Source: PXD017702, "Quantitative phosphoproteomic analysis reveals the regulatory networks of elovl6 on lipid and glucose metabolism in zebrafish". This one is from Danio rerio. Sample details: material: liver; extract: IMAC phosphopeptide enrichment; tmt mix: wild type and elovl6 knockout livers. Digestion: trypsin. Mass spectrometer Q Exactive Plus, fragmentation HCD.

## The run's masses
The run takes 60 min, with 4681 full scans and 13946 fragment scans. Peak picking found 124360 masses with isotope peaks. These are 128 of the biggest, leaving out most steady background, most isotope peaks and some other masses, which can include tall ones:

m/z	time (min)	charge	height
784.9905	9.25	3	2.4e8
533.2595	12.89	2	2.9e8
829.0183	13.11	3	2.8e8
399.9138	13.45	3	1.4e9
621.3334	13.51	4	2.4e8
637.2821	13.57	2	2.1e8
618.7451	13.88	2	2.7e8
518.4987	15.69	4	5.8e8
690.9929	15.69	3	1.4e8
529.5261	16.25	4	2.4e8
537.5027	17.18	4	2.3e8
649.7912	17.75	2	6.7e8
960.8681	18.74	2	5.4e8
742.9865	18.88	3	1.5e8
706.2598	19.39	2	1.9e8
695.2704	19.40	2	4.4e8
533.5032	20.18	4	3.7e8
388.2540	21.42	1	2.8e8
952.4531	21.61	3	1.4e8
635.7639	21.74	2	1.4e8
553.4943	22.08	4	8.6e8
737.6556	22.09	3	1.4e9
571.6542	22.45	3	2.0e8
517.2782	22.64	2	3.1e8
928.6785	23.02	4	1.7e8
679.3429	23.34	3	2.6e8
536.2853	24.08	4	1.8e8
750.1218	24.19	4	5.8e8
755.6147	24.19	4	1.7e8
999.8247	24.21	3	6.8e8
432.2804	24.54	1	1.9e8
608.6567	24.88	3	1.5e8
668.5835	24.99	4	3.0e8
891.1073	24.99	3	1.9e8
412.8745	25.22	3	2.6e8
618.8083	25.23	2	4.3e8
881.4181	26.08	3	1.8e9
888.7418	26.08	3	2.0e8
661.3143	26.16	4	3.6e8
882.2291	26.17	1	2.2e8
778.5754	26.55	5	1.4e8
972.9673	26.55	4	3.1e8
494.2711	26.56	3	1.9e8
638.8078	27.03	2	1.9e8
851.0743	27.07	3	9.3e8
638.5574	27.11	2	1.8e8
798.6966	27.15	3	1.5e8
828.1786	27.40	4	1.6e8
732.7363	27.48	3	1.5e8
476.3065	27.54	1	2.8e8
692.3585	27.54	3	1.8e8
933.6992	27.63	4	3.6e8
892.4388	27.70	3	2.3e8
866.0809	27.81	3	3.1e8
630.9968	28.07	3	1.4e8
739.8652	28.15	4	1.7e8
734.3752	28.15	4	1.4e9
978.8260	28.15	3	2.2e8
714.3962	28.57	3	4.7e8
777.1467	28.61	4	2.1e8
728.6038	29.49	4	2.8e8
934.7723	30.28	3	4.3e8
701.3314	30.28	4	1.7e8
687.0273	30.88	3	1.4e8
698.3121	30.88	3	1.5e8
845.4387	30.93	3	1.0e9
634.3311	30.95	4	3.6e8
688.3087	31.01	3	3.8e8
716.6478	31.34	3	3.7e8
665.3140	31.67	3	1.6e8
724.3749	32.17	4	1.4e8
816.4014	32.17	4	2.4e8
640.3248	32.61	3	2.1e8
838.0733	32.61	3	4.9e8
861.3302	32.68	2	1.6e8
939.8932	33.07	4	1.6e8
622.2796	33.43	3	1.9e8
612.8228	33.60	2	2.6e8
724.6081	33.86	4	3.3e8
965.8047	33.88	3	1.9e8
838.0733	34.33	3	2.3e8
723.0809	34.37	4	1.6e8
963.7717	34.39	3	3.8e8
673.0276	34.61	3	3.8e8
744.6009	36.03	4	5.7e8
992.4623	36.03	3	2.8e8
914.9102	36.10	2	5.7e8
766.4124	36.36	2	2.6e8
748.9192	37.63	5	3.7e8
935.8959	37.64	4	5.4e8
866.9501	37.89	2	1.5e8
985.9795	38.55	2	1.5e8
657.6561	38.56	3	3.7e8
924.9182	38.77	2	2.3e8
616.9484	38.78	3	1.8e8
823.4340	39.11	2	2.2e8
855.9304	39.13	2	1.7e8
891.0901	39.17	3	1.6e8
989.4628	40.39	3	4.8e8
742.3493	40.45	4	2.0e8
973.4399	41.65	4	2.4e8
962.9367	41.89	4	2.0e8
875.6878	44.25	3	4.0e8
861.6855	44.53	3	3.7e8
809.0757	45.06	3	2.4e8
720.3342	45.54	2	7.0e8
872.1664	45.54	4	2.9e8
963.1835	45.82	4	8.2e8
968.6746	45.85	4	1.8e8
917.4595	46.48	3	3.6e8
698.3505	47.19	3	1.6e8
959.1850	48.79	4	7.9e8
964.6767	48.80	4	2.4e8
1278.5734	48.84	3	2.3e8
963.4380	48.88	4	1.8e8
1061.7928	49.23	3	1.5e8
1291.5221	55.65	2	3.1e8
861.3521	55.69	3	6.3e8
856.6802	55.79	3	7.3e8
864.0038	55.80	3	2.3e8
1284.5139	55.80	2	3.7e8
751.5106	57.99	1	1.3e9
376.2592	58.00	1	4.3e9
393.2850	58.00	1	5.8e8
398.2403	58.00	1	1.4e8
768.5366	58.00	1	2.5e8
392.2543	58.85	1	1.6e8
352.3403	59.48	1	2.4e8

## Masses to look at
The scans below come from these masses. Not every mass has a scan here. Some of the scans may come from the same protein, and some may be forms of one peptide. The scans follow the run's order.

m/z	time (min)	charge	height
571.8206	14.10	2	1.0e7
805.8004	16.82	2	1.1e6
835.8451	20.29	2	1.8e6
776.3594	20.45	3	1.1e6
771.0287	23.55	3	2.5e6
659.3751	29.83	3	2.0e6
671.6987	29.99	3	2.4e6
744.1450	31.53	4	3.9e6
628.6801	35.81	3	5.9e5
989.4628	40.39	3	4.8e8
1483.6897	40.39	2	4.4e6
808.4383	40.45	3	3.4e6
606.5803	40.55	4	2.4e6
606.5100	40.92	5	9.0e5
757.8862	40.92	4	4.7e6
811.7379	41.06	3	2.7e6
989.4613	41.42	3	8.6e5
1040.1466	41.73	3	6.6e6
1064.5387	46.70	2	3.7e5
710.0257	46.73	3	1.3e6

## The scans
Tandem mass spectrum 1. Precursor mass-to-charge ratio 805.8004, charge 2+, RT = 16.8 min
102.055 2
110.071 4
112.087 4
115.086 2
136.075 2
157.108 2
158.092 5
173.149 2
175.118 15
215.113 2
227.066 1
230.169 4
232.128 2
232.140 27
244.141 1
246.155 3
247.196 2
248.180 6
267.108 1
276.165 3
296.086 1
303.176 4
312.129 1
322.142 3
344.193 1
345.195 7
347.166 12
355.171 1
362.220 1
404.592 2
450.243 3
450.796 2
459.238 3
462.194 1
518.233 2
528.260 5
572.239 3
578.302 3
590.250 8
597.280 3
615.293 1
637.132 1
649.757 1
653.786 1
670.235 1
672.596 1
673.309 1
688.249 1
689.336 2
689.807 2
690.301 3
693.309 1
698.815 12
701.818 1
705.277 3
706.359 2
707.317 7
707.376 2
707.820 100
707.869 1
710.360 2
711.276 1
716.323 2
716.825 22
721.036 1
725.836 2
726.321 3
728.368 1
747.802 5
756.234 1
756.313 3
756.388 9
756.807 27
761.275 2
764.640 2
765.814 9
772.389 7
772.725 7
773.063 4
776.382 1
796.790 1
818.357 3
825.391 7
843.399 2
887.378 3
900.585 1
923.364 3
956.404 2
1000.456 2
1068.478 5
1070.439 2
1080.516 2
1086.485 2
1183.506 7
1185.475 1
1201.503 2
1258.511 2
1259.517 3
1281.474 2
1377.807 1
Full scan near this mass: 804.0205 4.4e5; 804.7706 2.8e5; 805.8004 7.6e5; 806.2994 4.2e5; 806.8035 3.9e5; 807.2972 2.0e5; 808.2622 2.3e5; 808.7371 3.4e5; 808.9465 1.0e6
Match: (+229.16)-DNS(+79.97)S(+79.97)LDQDDGR
Probability: 0.99
Protein: R3H domain-containing protein 1 isoform X1 (r3hdm1, A0AC58IGU8)
Peak annotations: 232.14 -> y2 | 756.81 -> parent-H3PO4++ | 175.12 -> y1 | 347.17 -> y3 | 590.25 -> y5 | 345.20 -> b1 | 528.26 -> b3-H3PO4 | 158.09 -> y1-NH3 | 230.17 -> cleaved tag | 112.09 -> imm. R-NH3 | 887.38 -> y8-H3PO4 | 459.24 -> b2 | 705.28 -> y6 | 923.36 -> b6-H3PO4 | 572.24 -> y5-H2O | 818.36 -> y7 | 215.11 -> y2-NH3 | 157.11 -> y1-H2O | 1281.47 -> b9-H3PO4 | 688.25 -> y6-NH3 | 462.19 -> y4 | 796.79 -> parent-H2O++

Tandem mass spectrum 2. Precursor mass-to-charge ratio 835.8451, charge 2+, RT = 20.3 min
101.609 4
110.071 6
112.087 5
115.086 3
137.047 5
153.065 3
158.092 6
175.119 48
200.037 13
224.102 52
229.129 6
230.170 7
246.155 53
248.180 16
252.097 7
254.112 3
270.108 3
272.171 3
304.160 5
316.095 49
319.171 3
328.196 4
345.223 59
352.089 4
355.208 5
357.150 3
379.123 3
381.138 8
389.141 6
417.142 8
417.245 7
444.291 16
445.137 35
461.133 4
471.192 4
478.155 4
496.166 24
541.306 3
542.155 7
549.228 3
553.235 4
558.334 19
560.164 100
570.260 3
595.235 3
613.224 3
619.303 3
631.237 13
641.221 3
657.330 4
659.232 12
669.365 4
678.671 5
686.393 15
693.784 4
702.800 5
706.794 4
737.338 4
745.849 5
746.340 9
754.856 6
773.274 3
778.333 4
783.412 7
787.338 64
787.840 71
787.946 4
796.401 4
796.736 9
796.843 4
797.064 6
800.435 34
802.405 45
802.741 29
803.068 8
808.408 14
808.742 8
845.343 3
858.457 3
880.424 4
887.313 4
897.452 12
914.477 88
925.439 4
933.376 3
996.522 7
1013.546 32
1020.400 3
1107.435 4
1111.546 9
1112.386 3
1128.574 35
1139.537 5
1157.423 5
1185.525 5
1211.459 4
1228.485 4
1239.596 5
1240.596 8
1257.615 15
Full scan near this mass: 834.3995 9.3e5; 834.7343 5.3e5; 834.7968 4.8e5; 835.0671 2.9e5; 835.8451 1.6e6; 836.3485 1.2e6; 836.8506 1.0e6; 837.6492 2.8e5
Match: (+42.01)-GS(+79.97)M(+15.99)EDVNNQNVVAR
Probability: 0.99
Protein: Perilipin (plin2, F1QWT0)
Peak annotations: 560.16 -> b5-H3PO4 | 914.48 -> y8 | 345.22 -> y3 | 246.16 -> y2 | 316.10 -> b3-H3PO4 | 175.12 -> y1 | 1128.57 -> y10 | 445.14 -> b4-H3PO4 | 800.44 -> y7 | 1013.55 -> y9 | 558.33 -> y5 | 444.29 -> y4 | 686.39 -> y6 | 1257.62 -> y11 | 897.45 -> y8-NH3 | 659.23 -> b6-H3PO4 | 1111.55 -> y10-NH3 | 1240.60 -> y11-NH3 | 783.41 -> y7-NH3 | 996.52 -> y9-NH3 | 229.13 -> y2-NH3 | 158.09 -> y1-NH3 | 112.09 -> imm. R-NH3 | 1239.60 -> y11-H2O | 737.34 -> y13-H3PO4++ | 669.37 -> y6-NH3 | 328.20 -> y3-NH3 | 887.31 -> b8-H3PO4 | 471.19 -> int(NNQN) | 1228.49 -> b11-H3PO4 | 541.31 -> y5-NH3 | 773.27 -> b7-H3PO4 | 357.15 -> int(NNQ)

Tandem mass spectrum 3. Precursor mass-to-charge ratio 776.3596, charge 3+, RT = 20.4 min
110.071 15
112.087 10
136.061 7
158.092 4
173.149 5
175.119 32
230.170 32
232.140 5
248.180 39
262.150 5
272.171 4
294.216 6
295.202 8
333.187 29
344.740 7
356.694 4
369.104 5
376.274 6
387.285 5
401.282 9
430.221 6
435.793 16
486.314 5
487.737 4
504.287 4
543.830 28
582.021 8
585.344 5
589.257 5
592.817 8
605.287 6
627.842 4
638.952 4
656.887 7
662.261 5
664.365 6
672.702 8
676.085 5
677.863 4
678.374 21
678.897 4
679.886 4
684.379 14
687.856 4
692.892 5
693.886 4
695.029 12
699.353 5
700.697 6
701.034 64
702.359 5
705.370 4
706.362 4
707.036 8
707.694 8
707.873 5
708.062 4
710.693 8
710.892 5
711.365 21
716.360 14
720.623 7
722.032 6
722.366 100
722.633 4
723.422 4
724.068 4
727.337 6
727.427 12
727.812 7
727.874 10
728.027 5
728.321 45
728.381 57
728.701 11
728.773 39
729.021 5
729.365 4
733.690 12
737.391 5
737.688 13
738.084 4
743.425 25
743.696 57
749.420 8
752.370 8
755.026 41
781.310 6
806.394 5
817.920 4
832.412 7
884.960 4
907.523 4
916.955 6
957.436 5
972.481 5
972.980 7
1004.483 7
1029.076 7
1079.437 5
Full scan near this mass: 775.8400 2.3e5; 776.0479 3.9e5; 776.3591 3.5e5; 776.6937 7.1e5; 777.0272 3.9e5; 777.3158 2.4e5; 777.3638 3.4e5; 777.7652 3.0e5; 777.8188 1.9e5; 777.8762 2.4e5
Match: (+229.16)-K(+229.16)TLS(+79.97)TDM(+15.99)SQGEM(+15.99)DTGR
Probability: 0.95
Protein: R3H domain-containing protein 1 isoform X1 (r3hdm1, A0AC58IGU8)
Peak annotations: 743.70 -> parent-H3PO4+++ | 755.03 -> parent-CH4SO+++ | 230.17 -> cleaved tag | 175.12 -> y1 | 333.19 -> y3 | 543.83 -> b6-H3PO4++ | 435.79 -> b4-H3PO4++ | 112.09 -> imm. R-NH3 | 401.28 -> b3++ | 592.82 -> b6++ | 344.74 -> b2++ | 294.22 -> b1++ | 781.31 -> y7 | 1079.44 -> y10-CH4SO | 486.31 -> b5-H3PO4++ | 232.14 -> y2 | 817.92 -> b11-H3PO4++ | 158.09 -> y1-NH3

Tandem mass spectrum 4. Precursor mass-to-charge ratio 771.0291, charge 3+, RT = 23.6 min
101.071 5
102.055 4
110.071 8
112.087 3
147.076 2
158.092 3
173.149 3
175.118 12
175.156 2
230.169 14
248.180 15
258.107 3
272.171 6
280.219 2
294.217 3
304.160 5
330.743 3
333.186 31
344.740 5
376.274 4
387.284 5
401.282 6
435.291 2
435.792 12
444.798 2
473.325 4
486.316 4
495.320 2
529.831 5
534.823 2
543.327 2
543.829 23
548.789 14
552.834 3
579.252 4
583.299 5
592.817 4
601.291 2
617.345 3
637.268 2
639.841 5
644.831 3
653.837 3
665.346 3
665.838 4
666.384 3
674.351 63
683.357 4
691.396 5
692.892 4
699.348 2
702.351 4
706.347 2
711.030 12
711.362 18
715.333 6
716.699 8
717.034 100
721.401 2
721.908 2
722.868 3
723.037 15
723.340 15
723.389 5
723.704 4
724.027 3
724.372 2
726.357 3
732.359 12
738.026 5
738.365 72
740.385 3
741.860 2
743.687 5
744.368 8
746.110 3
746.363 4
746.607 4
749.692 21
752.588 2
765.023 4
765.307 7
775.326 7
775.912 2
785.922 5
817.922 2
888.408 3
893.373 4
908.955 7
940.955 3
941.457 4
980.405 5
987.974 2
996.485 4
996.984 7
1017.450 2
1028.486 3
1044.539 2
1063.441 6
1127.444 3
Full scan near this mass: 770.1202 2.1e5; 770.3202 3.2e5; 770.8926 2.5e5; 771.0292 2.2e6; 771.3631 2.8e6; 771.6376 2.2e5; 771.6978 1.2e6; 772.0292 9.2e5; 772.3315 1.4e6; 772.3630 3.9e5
Compared with scan 3, this peptide measures about 15.99 Da lighter. The peaks in common include that scan's b1++, b2++, b3++, b6++, y1 and y3.
Match: (+229.16)-K(+229.16)TLS(+79.97)TDM(+15.99)SQGEMDTGR
Probability: 0.75
Other candidates: (+229.16)-K(+229.16)TLST(+79.97)DM(+15.99)SQGEMDTGR (0.25)
The site of the modification is ambiguous.
Protein: R3H domain-containing protein 1 isoform X1 (r3hdm1, A0AC58IGU8)
Peak annotations, assuming the first: 738.37 -> parent-H3PO4+++ | 333.19 -> y3 | 543.83 -> b6-H3PO4++ | 749.69 -> parent-CH4SO+++ | 230.17 -> cleaved tag | 435.79 -> b4-H3PO4++ | 175.12 -> y1 | 401.28 -> b3++ | 1063.44 -> y10-CH4SO | 344.74 -> b2++ | 101.07 -> imm. Q | 980.41 -> y9 | 579.25 -> y5 | 893.37 -> y8 | 486.32 -> b5-H3PO4++ | 102.06 -> imm. E | 941.46 -> b13-H3PO4++ isotope | 765.02 -> parent-H2O+++ | 592.82 -> b6++ | 112.09 -> imm. R-NH3 | 617.35 -> b7-H3PO4++ | 158.09 -> y1-NH3 | 940.96 -> b13-H3PO4++ | 294.22 -> b1++ | 1127.44 -> y10 | 817.92 -> b11-H3PO4++

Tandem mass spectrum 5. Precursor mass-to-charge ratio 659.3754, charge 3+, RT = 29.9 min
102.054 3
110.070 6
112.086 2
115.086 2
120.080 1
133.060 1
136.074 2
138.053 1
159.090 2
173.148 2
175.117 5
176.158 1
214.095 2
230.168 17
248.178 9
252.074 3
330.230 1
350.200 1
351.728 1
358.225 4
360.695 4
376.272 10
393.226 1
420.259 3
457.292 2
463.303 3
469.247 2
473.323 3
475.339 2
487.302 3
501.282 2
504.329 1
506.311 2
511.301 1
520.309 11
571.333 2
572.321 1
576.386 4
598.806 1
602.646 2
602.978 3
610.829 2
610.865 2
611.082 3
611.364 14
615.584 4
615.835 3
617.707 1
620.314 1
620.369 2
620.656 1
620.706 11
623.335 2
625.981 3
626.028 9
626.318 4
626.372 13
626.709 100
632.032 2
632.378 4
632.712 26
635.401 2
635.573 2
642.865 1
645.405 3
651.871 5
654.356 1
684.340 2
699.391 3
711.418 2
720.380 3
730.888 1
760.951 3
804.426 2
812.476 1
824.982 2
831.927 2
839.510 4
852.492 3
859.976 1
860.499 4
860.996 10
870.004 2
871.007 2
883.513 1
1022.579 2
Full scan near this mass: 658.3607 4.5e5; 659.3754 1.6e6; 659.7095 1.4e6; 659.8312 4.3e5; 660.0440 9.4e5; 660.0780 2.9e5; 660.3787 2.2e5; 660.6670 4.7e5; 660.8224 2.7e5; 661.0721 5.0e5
Match: (+229.16)-QVNQLARPPS(+79.97)TVK(+229.16)
Probability: 0.99
Protein: Sphingosine-1-phosphate transporter SPNS2 (spns2, A2SWM2)
Peak annotations: 626.71 -> parent-H3PO4+++ | 230.17 -> cleaved tag | 520.31 -> b7++ | 376.27 -> y1 | 651.87 -> b10-H3PO4++ | 358.23 -> b1 | 839.51 -> y6-H3PO4 | 576.39 -> y3 | 760.95 -> y12-H3PO4++ | 645.41 -> y4-H3PO4 | 420.26 -> y6-H3PO4++ | 699.39 -> b4 | 475.34 -> y2 | 469.25 -> y6++ | 1022.58 -> b7-NH3 | 457.29 -> b2 | 711.42 -> y11-H3PO4++ | 112.09 -> imm. R-NH3 | 571.33 -> b3 | 330.23 -> a1 | 812.48 -> b5 | 883.51 -> b6 | 511.30 -> b7-H2O++

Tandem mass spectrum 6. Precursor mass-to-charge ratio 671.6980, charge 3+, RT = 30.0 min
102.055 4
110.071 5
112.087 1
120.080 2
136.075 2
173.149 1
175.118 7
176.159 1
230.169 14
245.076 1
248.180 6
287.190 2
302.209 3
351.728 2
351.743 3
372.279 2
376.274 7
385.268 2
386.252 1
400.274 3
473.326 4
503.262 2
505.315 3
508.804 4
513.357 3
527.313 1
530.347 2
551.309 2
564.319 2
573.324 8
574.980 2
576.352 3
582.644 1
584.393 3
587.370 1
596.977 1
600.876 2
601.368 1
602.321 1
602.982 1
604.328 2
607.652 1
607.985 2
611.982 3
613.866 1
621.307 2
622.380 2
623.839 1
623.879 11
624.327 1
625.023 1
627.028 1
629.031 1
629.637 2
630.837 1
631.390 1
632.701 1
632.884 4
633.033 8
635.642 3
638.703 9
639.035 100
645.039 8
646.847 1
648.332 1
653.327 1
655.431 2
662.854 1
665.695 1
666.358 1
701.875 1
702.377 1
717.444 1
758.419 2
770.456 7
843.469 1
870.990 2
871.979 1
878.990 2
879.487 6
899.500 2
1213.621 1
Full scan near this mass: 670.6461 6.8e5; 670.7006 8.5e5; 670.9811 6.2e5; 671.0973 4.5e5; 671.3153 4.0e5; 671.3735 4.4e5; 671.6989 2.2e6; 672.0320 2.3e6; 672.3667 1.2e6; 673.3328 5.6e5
Match: (+229.16)-GILAADESTGS(+79.97)VAK(+229.16)R
Probability: 0.70
Other candidates: (+229.16)-GILAADES(+79.97)TGSVAK(+229.16)R (0.20); (+229.16)-GILAADEST(+79.97)GSVAK(+229.16)R (0.10)
The site of the modification is ambiguous.
Protein: Fructose-bisphosphate aldolase (aldoab, Q6P043)
Peak annotations, assuming the first: 639.04 -> parent-H3PO4+++ | 230.17 -> cleaved tag | 573.32 -> y9-H3PO4++ | 770.46 -> b6 | 175.12 -> y1 | 102.06 -> imm. E | 508.80 -> y8-H3PO4++ | 302.21 -> y3++ | 513.36 -> b3 | 351.74 -> y4++ | 400.27 -> b2 | 584.39 -> b4 | 899.50 -> b7 | 287.19 -> b1 | 655.43 -> b5 | 870.99 -> b14-H3PO4++ | 758.42 -> y13-H3PO4++ | 372.28 -> a2 | 112.09 -> imm. R-NH3 | 245.08 -> int(DE) | 666.36 -> y11-H3PO4++ | 630.84 -> y10-H3PO4++ | 386.25 -> y5-H3PO4++ | 1213.62 -> b11-H3PO4 | 702.38 -> y12-H3PO4++ isotope | 665.70 -> parent-H2O+++ | 701.88 -> y12-H3PO4++

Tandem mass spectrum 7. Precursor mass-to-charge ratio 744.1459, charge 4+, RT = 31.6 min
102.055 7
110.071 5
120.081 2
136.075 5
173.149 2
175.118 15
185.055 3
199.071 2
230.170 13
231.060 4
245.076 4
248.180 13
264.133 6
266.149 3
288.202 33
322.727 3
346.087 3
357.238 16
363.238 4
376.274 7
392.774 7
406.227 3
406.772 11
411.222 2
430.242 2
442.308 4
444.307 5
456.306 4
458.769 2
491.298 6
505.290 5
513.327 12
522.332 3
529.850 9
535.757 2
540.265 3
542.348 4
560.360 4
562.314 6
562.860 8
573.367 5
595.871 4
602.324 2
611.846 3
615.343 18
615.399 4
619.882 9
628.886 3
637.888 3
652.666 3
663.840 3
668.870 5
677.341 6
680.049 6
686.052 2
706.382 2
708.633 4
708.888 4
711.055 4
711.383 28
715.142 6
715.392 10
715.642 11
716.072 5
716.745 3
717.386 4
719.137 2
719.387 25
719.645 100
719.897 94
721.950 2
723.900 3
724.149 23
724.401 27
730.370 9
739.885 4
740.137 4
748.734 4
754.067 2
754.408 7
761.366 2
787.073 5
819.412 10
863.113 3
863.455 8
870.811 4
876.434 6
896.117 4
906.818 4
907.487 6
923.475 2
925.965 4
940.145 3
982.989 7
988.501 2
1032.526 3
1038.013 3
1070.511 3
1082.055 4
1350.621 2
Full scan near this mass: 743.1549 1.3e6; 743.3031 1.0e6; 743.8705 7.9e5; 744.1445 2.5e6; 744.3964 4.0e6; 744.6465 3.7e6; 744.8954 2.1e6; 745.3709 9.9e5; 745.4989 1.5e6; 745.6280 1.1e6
Match: no confident match

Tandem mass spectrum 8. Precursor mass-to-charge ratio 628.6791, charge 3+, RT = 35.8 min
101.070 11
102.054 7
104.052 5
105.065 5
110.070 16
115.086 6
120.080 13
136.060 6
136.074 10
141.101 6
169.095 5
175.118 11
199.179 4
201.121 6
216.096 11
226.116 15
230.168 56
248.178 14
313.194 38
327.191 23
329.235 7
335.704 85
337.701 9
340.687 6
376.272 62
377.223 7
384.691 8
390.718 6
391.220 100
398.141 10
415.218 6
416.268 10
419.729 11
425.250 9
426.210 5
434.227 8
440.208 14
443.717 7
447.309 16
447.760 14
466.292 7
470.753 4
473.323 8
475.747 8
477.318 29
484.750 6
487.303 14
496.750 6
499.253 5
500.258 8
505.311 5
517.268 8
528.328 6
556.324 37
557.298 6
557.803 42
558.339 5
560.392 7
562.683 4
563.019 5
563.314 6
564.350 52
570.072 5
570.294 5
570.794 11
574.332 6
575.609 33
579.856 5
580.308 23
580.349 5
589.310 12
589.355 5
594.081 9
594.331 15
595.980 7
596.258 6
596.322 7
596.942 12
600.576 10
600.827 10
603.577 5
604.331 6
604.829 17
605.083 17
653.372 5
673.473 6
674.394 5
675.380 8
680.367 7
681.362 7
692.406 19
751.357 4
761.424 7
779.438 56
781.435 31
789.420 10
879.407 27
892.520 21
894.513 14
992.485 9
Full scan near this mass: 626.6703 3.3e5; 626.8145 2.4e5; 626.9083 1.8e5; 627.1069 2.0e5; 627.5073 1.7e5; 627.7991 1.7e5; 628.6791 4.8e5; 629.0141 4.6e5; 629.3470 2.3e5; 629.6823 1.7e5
Match: (+229.16)-SVAS(+79.97)PQLLSQSTK(+229.16)
Probability: 0.99
Protein: Zinc finger protein 687a (znf687a, A0A0R4IYX6)
Peak annotations: 376.27 -> y1 | 779.44 -> y5 | 230.17 -> cleaved tag | 564.35 -> y3 | 556.32 -> b4-H3PO4 | 781.44 -> b6-H3PO4 | 477.32 -> y2 | 879.41 -> b6 | 892.52 -> y6 | 692.41 -> y4 | 894.51 -> b7-H3PO4 | 487.30 -> b3 | 101.07 -> imm. Q | 416.27 -> b2 | 337.70 -> y4-H2O++ | 992.49 -> b7 | 675.38 -> y4-NH3 | 761.42 -> y5-H2O | 653.37 -> b5-H3PO4 | 674.39 -> y4-H2O | 751.36 -> b5

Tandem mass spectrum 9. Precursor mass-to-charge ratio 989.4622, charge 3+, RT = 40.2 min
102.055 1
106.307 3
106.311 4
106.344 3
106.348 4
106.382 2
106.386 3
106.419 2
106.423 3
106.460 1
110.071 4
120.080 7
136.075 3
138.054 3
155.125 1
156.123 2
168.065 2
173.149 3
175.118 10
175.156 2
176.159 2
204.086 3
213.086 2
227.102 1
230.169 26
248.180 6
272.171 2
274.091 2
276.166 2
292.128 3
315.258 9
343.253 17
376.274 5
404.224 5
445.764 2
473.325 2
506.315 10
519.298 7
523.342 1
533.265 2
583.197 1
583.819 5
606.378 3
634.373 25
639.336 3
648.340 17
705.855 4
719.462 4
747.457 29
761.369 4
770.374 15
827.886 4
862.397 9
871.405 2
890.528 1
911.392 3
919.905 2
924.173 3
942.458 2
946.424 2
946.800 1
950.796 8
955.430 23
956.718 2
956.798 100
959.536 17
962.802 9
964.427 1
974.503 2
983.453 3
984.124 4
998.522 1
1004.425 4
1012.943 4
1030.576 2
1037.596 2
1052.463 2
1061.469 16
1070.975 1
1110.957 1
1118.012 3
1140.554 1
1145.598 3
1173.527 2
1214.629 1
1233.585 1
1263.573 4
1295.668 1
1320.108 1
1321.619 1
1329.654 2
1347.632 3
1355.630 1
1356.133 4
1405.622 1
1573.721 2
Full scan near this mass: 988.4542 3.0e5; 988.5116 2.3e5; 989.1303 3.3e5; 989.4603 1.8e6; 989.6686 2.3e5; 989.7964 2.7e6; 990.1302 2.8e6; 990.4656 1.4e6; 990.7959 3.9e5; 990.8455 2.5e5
Match: (+229.16)-IYQLPDADS(+79.97)DEDEEFK(+229.16)EQTR
Probability: 0.99
Protein: Uncharacterized protein isoform X1 (zgc:63587, A0A8M2BJN0)
Peak annotations: 956.80 -> parent-H3PO4+++ | 747.46 -> b4 | 230.17 -> cleaved tag | 634.37 -> b3 | 955.43 -> y14-H3PO4++ | 959.54 -> b6 | 648.34 -> y8++ | 343.25 -> b1 | 1061.47 -> y16-H3PO4++ | 770.37 -> y10++ | 506.32 -> b2 | 175.12 -> y1 | 862.40 -> y12-H3PO4++ | 315.26 -> a1 | 120.08 -> imm. F | 519.30 -> y6++ | 583.82 -> y7++ | 404.22 -> y3 | 705.86 -> y9++ | 1004.43 -> y14++ | 719.46 -> a4 | 827.89 -> y11++ | 761.37 -> y10-H2O++ | 1012.94 -> y15-H3PO4++ | 1263.57 -> y19-H3PO4++ | 292.13 -> int(YQ) | 136.08 -> imm. Y | 1145.60 -> b8 | 639.34 -> y8-H2O++ | 983.45 -> parent-H2O+++ | 911.39 -> y12++ | 1118.01 -> y17-H3PO4++ | 606.38 -> a3 | 1347.63 -> b19-H3PO4++ | 533.27 -> y4 | 276.17 -> y2 | 1329.65 -> b10-H3PO4 | 1037.60 -> y6 | 919.91 -> y13-H3PO4++ | 1573.72 -> b12-H3PO4 | 213.09 -> int(PD) | 445.76 -> y5++ | 1030.58 -> b7 | 1214.63 -> b9-H3PO4 | 890.53 -> y5 | 1295.67 -> y8 | 102.06 -> imm. E

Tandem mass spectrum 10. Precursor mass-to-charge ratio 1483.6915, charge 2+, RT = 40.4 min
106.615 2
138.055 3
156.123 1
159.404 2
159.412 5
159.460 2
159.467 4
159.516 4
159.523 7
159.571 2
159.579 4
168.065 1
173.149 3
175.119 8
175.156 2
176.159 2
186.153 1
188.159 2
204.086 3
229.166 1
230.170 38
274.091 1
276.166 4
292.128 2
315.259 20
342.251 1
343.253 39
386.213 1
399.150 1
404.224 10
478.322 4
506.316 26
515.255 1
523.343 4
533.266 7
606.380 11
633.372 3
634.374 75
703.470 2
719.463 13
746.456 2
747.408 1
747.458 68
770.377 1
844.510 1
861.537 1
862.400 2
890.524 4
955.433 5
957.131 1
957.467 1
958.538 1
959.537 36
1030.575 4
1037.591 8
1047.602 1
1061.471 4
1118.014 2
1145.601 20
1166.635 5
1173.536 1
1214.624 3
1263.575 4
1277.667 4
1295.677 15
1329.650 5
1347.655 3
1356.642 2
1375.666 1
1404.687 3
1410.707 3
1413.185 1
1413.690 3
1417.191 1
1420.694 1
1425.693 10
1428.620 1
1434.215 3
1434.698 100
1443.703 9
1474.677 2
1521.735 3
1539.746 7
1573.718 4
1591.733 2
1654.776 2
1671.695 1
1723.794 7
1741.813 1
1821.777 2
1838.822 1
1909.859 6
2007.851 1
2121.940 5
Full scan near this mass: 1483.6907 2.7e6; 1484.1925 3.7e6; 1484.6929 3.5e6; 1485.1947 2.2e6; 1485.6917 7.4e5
Same neutral mass as scan 9, at another charge and at about the same time. The peaks in common include scan 9's y1, y2, y3, y4, y5, y6, y8 and y10++.
Match: (+229.16)-IYQLPDADS(+79.97)DEDEEFK(+229.16)EQTR
Probability: 0.99
Protein: Uncharacterized protein isoform X1 (zgc:63587, A0A8M2BJN0)
Peak annotations: 1434.70 -> parent-H3PO4++ | 634.37 -> b3 | 747.46 -> b4 | 343.25 -> b1 | 230.17 -> cleaved tag | 959.54 -> b6 | 506.32 -> b2 | 315.26 -> a1 | 1145.60 -> b8 | 1295.68 -> y8 | 719.46 -> a4 | 606.38 -> a3 | 404.22 -> y3 | 1037.59 -> y6 | 175.12 -> y1 | 1539.75 -> y10 | 1723.79 -> y12-H3PO4 | 533.27 -> y4 | 1909.86 -> y14-H3PO4 | 1329.65 -> b10-H3PO4 | 955.43 -> y14-H3PO4++ | 2121.94 -> y16-H3PO4 | 1166.64 -> y7 | 1061.47 -> y16-H3PO4++ | 1030.58 -> b7 | 890.52 -> y5 | 478.32 -> a2 | 1277.67 -> y8-H2O | 1263.58 -> y19-H3PO4++ | 276.17 -> y2 | 1573.72 -> b12-H3PO4 | 1410.71 -> y9 | 1214.62 -> b9-H3PO4 | 1521.74 -> y10-H2O | 1654.78 -> y11 | 292.13 -> int(YQ) | 1821.78 -> y12 | 1118.01 -> y17-H3PO4++ | 862.40 -> y12-H3PO4++ | 1474.68 -> parent-H2O++ | 2007.85 -> y14 | 844.51 -> b5 | 770.38 -> y10++ | 399.15 -> int(PDAD) | 515.26 -> y4-H2O | 386.21 -> y3-H2O | 1838.82 -> y13-H3PO4 | 1671.70 -> b12

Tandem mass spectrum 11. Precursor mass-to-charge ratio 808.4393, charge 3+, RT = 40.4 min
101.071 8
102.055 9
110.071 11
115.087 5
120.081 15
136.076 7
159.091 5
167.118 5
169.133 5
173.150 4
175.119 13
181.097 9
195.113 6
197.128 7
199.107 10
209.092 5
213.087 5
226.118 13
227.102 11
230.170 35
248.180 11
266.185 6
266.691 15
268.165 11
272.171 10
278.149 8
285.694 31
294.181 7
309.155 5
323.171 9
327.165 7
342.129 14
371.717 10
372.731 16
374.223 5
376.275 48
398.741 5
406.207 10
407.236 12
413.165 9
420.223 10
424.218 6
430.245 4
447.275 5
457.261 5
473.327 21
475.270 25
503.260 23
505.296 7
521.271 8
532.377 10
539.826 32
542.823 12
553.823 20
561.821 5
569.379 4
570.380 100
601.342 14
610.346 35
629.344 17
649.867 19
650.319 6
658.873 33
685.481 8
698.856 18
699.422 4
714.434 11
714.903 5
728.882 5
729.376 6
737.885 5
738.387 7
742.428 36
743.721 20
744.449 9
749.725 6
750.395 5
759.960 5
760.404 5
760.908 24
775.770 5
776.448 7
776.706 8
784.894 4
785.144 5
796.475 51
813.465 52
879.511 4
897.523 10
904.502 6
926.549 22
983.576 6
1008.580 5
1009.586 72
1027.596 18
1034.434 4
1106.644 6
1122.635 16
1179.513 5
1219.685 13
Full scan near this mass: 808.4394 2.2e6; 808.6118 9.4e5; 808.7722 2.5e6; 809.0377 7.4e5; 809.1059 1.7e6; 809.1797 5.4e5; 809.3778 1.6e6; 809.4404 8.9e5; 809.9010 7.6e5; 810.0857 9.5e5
Match: (+229.16)-GSTPGLALT(+79.97)PPPQTPEPPK(+229.16)
Probability: 0.99
Protein: Uncharacterized protein isoform X1 (g3bp2b, A0AC58IJB4)
Peak annotations: 570.38 -> y3 | 1009.59 -> b9-H3PO4 | 813.47 -> b7 | 796.48 -> y5 | 376.28 -> y1 | 742.43 -> b6 | 610.35 -> y9++ | 230.17 -> cleaved tag | 658.87 -> y10++ | 285.69 -> y3++ | 475.27 -> b3 | 926.55 -> b8 | 473.33 -> y2 | 649.87 -> y10-H2O++ | 629.34 -> b5 | 1122.64 -> y8 | 601.34 -> y9-H2O++ | 1219.69 -> y9 | 226.12 -> int(PQ) | 714.43 -> a6 | 227.10 -> int(PE) | 268.17 -> int(PGL) | 199.11 -> int(TP) | 420.22 -> int(PPPQ) | 897.52 -> y6 | 102.06 -> imm. E | 181.10 -> int(TP-H2O) | 323.17 -> int(PPQ) | 101.07 -> imm. Q | 521.27 -> int(PPPQT) | 327.17 -> int(PQT) | 195.11 -> int(PP) | 424.22 -> int(PPQT) | 1106.64 -> b10-H3PO4 | 209.09 -> int(PE-H2O) | 374.22 -> b2 | 167.12 -> int(PP-CO) | 309.16 -> int(PQT-H2O) | 447.28 -> a3 | 398.74 -> y5++ | 775.77 -> parent-H3PO4+++ | 561.82 -> y8++ | 457.26 -> b3-H2O | 699.42 -> y4 | 879.51 -> y6-H2O

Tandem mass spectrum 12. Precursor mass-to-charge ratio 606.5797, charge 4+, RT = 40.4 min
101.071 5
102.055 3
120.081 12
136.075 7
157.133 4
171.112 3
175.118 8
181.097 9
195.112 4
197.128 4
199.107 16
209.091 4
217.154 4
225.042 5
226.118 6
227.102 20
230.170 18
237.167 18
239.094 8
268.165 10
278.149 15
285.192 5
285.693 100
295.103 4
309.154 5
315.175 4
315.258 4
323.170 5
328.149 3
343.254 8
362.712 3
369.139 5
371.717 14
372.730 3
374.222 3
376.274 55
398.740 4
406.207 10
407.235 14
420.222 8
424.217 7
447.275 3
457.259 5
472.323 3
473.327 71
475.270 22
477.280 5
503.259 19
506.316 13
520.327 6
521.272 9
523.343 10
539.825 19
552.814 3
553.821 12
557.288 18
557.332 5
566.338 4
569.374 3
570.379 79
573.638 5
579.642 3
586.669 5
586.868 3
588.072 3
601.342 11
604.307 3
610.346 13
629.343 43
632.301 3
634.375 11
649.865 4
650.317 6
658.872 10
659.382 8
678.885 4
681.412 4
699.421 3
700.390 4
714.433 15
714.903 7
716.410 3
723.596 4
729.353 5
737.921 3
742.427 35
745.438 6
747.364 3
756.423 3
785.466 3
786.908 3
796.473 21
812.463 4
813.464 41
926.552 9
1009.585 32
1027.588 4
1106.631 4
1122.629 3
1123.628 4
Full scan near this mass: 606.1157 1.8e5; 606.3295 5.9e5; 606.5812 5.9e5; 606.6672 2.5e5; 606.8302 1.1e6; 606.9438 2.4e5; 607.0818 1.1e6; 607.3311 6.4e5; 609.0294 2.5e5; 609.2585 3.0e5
The same neutral mass as scan 11, in a different charge state and at about the same time. The peaks in common include that scan's y3, y3++, y4, y5, y5++, y8, y9++ and y10++.
Match: (+229.16)-GSTPGLALT(+79.97)PPPQTPEPPK(+229.16)
Probability: 0.90
Other candidates: (+229.16)-GSTPGLALTPPPQT(+79.97)PEPPK(+229.16) (0.05)
The site of the modification is ambiguous.
Protein: Uncharacterized protein isoform X1 (g3bp2b, A0AC58IJB4)
Peak annotations, assuming the first: 285.69 -> y3++ | 570.38 -> y3 | 473.33 -> y2 | 376.27 -> y1 | 629.34 -> b5 | 813.46 -> b7 | 742.43 -> b6 | 1009.59 -> b9-H3PO4 | 475.27 -> b3 | 796.47 -> y5 | 227.10 -> int(PE) | 230.17 -> cleaved tag | 237.17 -> y2++ | 199.11 -> int(TP) | 714.43 -> a6 | 610.35 -> y9++ | 601.34 -> y9-H2O++ | 268.17 -> int(PGL) | 658.87 -> y10++ | 521.27 -> int(PPPQT) | 181.10 -> int(TP-H2O) | 926.55 -> b8 | 420.22 -> int(PPPQ) | 424.22 -> int(PPQT) | 226.12 -> int(PQ) | 650.32 -> int(PPQTPE) | 101.07 -> imm. Q | 457.26 -> b3-H2O | 323.17 -> int(PPQ) | 295.10 -> int(LT(+79.97)) | 649.87 -> y10-H2O++ | 195.11 -> int(PP) | 681.41 -> y4-H2O | 700.39 -> y11-H3PO4++ | 1106.63 -> b10-H3PO4 | 1123.63 -> y8 isotope | 209.09 -> int(PE-H2O) | 398.74 -> y5++ | 785.47 -> a7 | 552.81 -> y8-H2O++ | 328.15 -> int(TPE) | 447.28 -> a3 | 374.22 -> b2 | 102.06 -> imm. E | 1122.63 -> y8 | 699.42 -> y4 | 171.11 -> int(GL)

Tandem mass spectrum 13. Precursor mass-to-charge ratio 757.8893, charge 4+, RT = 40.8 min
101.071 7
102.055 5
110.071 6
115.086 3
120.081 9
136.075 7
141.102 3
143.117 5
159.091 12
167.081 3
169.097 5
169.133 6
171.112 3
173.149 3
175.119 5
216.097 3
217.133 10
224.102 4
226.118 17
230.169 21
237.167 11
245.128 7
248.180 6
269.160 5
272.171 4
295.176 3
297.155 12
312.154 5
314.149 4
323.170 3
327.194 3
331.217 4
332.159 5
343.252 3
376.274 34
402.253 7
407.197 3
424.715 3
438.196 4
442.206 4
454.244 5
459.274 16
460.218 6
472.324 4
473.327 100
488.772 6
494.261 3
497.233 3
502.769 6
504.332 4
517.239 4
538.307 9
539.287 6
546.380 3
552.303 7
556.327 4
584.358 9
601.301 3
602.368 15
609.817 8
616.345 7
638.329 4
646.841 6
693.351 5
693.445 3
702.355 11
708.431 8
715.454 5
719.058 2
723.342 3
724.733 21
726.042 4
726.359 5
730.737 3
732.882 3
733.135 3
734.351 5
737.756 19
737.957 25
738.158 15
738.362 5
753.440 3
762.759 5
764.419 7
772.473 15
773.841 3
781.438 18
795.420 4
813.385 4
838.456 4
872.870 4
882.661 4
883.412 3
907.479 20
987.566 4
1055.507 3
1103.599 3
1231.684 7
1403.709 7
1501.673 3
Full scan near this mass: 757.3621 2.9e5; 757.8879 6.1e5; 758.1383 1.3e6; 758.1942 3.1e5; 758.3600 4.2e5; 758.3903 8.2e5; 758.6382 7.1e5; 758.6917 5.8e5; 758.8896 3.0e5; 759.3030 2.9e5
Match: (+229.16)-TAGPPQGS(+79.97)PVDGQPAGAPFSQGLEPK(+229.16)
Probability: 0.90
Protein: Synaptojanin-1 (synj1, A0A8M2B1W8)
Peak annotations: 473.33 -> y2 | 376.27 -> y1 | 230.17 -> cleaved tag | 907.48 -> b8-H3PO4 | 781.44 -> b6 | 226.12 -> int(PQ) | 459.27 -> b3 | 772.47 -> y5 | 602.37 -> y3 | 297.16 -> int(QPA) | 237.17 -> y2++ | 217.13 -> int(PF-CO) | 584.36 -> y3-H2O | 120.08 -> imm. F | 245.13 -> int(PF) | 101.07 -> imm. Q | 764.42 -> y13++ | 402.25 -> b2 | 1231.68 -> y9 | 616.35 -> y9++ | 1403.71 -> b13-H3PO4 | 460.22 -> int(PFSQ) | 169.10 -> int(PA) | 143.12 -> int(GL-CO) | 312.15 -> int(PVD) | 715.45 -> y4 | 102.06 -> imm. E | 332.16 -> int(PFS) | 556.33 -> b4 | 517.24 -> int(PFSQG) | 838.46 -> b7 | 314.15 -> int(PFS-H2O) | 987.57 -> y7 | 331.22 -> b1 | 497.23 -> int(PVDGQ) | 323.17 -> int(PPQ) | 753.44 -> a6 | 141.10 -> int(PA-CO) | 1103.60 -> b10-H3PO4 | 171.11 -> int(GL) | 216.10 -> int(SQ) | 1501.67 -> b13

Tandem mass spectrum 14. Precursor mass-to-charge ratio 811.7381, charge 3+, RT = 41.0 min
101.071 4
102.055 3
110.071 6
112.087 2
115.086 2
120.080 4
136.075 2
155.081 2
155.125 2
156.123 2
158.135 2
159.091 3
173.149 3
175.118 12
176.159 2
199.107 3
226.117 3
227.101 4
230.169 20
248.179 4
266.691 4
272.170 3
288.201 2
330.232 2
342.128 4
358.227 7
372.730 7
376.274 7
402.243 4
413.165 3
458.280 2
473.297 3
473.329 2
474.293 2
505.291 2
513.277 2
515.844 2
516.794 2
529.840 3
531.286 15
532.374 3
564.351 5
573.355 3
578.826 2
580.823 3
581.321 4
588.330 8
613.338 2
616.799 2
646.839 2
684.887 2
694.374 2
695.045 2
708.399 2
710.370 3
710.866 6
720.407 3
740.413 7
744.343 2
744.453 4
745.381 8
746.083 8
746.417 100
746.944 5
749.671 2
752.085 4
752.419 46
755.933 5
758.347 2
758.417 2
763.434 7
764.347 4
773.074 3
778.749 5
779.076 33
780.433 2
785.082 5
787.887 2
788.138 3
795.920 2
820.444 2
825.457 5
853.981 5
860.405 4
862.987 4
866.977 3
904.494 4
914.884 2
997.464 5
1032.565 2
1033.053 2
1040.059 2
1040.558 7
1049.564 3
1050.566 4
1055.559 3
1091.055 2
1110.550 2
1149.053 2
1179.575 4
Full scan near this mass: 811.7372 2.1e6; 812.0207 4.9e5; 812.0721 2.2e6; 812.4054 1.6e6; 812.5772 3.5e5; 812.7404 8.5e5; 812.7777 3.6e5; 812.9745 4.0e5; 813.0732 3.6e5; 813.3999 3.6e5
Match: (+229.16)-QFT(+79.97)K(+229.16)IS(+79.97)LHDVDENIR
Probability: 0.99
Protein: AMP deaminase 3b isoform X1 (ampd3b, A0AC58HSV6)
Peak annotations: 779.08 -> parent-H3PO4+++ | 230.17 -> cleaved tag | 531.29 -> y4 | 175.12 -> y1 | 745.38 -> y6 | 588.33 -> b3-H3PO4 | 358.23 -> b1 | 110.07 -> imm. H | 825.46 -> y12-H3PO4++ | 997.46 -> y8 | 120.08 -> imm. F | 402.24 -> y3 | 860.41 -> y7 | 1179.58 -> y10-H3PO4 | 101.07 -> imm. Q | 473.30 -> b4-H3PO4++ | 529.84 -> b5-H3PO4++ | 102.06 -> imm. E | 613.34 -> b6-H3PO4++ | 1110.55 -> y9 | 330.23 -> a1 | 505.29 -> b2 | 513.28 -> y4-H2O | 112.09 -> imm. R-NH3 | 288.20 -> y2 | 578.83 -> b5++ | 795.92 -> b9-H3PO4++

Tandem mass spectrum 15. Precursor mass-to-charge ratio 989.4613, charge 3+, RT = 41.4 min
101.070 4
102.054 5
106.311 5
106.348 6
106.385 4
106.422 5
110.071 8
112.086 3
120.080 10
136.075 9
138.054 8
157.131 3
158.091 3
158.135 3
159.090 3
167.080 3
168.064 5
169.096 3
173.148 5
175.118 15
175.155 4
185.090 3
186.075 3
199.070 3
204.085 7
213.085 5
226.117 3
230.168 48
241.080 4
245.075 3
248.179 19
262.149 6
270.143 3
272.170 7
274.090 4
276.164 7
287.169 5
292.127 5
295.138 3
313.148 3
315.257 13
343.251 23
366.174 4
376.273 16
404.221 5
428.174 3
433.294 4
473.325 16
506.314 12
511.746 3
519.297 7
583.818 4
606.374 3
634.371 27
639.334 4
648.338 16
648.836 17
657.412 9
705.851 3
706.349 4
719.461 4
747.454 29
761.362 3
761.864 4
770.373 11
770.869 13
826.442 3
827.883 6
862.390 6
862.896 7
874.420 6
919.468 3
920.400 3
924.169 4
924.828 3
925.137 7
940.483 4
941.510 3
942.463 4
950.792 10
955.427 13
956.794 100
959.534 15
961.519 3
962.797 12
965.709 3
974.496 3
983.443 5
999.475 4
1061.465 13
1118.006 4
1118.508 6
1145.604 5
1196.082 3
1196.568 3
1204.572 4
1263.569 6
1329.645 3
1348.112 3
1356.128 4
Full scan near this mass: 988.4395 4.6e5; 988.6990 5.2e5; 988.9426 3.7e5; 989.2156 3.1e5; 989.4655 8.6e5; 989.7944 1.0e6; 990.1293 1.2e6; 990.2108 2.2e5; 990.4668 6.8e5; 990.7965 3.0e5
Same precursor as scan 9. Recurring here: that scan's y2, y3, y6++, y7++, y8++, y9++, y10++ and y11++.
Match: (+229.16)-IYQLPDADS(+79.97)DEDEEFK(+229.16)EQTR
Probability: 0.99
Protein: Uncharacterized protein isoform X1 (zgc:63587, A0A8M2BJN0)
Peak annotations: 956.79 -> parent-H3PO4+++ | 230.17 -> cleaved tag | 747.45 -> b4 | 634.37 -> b3 | 343.25 -> b1 | 648.84 -> y8++ isotope | 648.34 -> y8++ | 175.12 -> y1 | 959.53 -> b6 | 1061.47 -> y16-H3PO4++ | 770.87 -> y10++ isotope | 955.43 -> y14-H3PO4++ | 315.26 -> a1 | 506.31 -> b2 | 770.37 -> y10++ | 120.08 -> imm. F | 136.08 -> imm. Y | 276.16 -> y2 | 519.30 -> y6++ | 862.90 -> y12-H3PO4++ isotope | 862.39 -> y12-H3PO4++ | 827.88 -> y11++ | 1263.57 -> y19-H3PO4++ | 1118.51 -> y17-H3PO4++ isotope | 404.22 -> y3 | 213.09 -> int(PD) | 292.13 -> int(YQ) | 983.44 -> parent-H2O+++ | 102.05 -> imm. E | 1145.60 -> b8 | 583.82 -> y7++ | 639.33 -> y8-H2O++ | 1118.01 -> y17-H3PO4++ | 706.35 -> y9++ isotope | 761.86 -> y10-NH3++ | 101.07 -> imm. Q | 719.46 -> a4 | 112.09 -> imm. R-NH3 | 185.09 -> int(PD-CO) | 1329.65 -> b10-H3PO4 | 761.36 -> y10-H2O++ | 606.37 -> a3 | 245.08 -> int(DE) | 705.85 -> y9++ | 158.09 -> y1-NH3

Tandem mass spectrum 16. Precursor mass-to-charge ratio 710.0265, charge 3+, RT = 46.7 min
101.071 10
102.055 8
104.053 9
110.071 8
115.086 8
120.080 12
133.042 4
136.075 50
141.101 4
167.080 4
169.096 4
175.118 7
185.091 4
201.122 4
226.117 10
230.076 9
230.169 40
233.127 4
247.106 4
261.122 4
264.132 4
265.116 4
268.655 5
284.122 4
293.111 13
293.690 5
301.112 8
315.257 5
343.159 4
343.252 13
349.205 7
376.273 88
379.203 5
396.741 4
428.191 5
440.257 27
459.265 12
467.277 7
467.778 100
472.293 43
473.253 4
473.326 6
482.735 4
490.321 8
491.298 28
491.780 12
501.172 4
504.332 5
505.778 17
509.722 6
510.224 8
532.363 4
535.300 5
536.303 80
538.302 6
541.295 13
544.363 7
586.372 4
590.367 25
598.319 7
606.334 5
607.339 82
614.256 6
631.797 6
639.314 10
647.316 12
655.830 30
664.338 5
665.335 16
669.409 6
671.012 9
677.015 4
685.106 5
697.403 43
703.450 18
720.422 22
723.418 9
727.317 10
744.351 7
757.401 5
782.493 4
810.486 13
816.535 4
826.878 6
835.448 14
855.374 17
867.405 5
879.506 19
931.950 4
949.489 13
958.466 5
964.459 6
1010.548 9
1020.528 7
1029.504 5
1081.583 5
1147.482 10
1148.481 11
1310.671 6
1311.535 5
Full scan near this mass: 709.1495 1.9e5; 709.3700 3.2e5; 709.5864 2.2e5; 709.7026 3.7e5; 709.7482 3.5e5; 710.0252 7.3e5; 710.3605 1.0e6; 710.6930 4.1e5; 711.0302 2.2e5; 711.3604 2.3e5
Match: (+229.16)-LEPQIS(+79.97)MANDLAC(+57.02)K(+229.16)
Probability: 0.99
Protein: Perilipin (plin2, F1QWT0)
Peak annotations: 376.27 -> y1 | 607.34 -> y3 | 536.30 -> y2 | 697.40 -> b4 | 472.29 -> b2 | 230.17 -> cleaved tag | 720.42 -> y4 | 879.51 -> b6-H3PO4 | 835.45 -> y5 | 810.49 -> b5 | 343.25 -> b1 | 949.49 -> y6 | 101.07 -> imm. Q | 1010.55 -> b7-H3PO4 | 104.05 -> imm. M | 301.11 -> int(AND) | 102.06 -> imm. E | 1020.53 -> y7 | 669.41 -> a4 | 268.66 -> y2++ | 1081.58 -> b8-H3PO4 | 315.26 -> a1 | 343.16 -> int(NDL) | 782.49 -> a5 | 133.04 -> imm. C(cam)

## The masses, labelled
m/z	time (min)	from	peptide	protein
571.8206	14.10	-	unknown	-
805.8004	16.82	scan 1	(+229.16)-DNS(+79.97)S(+79.97)LDQDDGR	r3hdm1
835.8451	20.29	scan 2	(+42.01)-GS(+79.97)M(+15.99)EDVNNQNVVAR	plin2
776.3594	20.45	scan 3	(+229.16)-K(+229.16)TLS(+79.97)TDM(+15.99)SQGEM(+15.99)DTGR	r3hdm1
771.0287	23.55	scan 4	(+229.16)-K(+229.16)TLS(+79.97)TDM(+15.99)SQGEMDTGR (site uncertain)	r3hdm1
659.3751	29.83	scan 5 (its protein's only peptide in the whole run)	(+229.16)-QVNQLARPPS(+79.97)TVK(+229.16)	spns2 (rests on one peptide)
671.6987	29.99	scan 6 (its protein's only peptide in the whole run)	(+229.16)-GILAADESTGS(+79.97)VAK(+229.16)R (site uncertain)	aldoab (rests on one peptide)
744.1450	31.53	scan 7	unknown	-
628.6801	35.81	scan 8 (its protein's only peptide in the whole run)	(+229.16)-SVAS(+79.97)PQLLSQSTK(+229.16)	znf687a (rests on one peptide)
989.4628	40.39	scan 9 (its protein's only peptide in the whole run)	(+229.16)-IYQLPDADS(+79.97)DEDEEFK(+229.16)EQTR	Uncharacterized protein isoform X1 (A0A8M2BJN0) (rests on one peptide)
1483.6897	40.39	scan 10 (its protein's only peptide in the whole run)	(+229.16)-IYQLPDADS(+79.97)DEDEEFK(+229.16)EQTR	Uncharacterized protein isoform X1 (A0A8M2BJN0) (rests on one peptide)
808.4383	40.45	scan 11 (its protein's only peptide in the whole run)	(+229.16)-GSTPGLALT(+79.97)PPPQTPEPPK(+229.16)	g3bp2b (rests on one peptide)
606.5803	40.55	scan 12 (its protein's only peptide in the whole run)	(+229.16)-GSTPGLALT(+79.97)PPPQTPEPPK(+229.16) (site uncertain)	g3bp2b (rests on one peptide)
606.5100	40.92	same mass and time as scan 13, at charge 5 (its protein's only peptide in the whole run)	(+229.16)-TAGPPQGS(+79.97)PVDGQPAGAPFSQGLEPK(+229.16)	synj1 (rests on one peptide)
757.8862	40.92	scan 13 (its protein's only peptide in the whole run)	(+229.16)-TAGPPQGS(+79.97)PVDGQPAGAPFSQGLEPK(+229.16)	synj1 (rests on one peptide)
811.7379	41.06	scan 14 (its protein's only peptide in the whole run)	(+229.16)-QFT(+79.97)K(+229.16)IS(+79.97)LHDVDENIR	ampd3b (rests on one peptide)
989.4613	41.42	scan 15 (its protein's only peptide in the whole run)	(+229.16)-IYQLPDADS(+79.97)DEDEEFK(+229.16)EQTR	Uncharacterized protein isoform X1 (A0A8M2BJN0) (rests on one peptide)
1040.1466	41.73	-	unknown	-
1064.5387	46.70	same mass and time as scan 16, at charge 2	(+229.16)-LEPQIS(+79.97)MANDLAC(+57.02)K(+229.16)	plin2
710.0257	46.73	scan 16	(+229.16)-LEPQIS(+79.97)MANDLAC(+57.02)K(+229.16)	plin2

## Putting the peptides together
- Scans 1, 3 and 4: 2 peptides of R3H domain-containing protein 1 isoform X1 (r3hdm1, A0AC58IGU8). These scans cover residues 266-276 and 1017-1032 of its 1142 residues.
- Scans 2 and 16: 2 peptides of Perilipin (plin2, F1QWT0). These scans cover residues 18-31 and 88-101 of its 444 residues.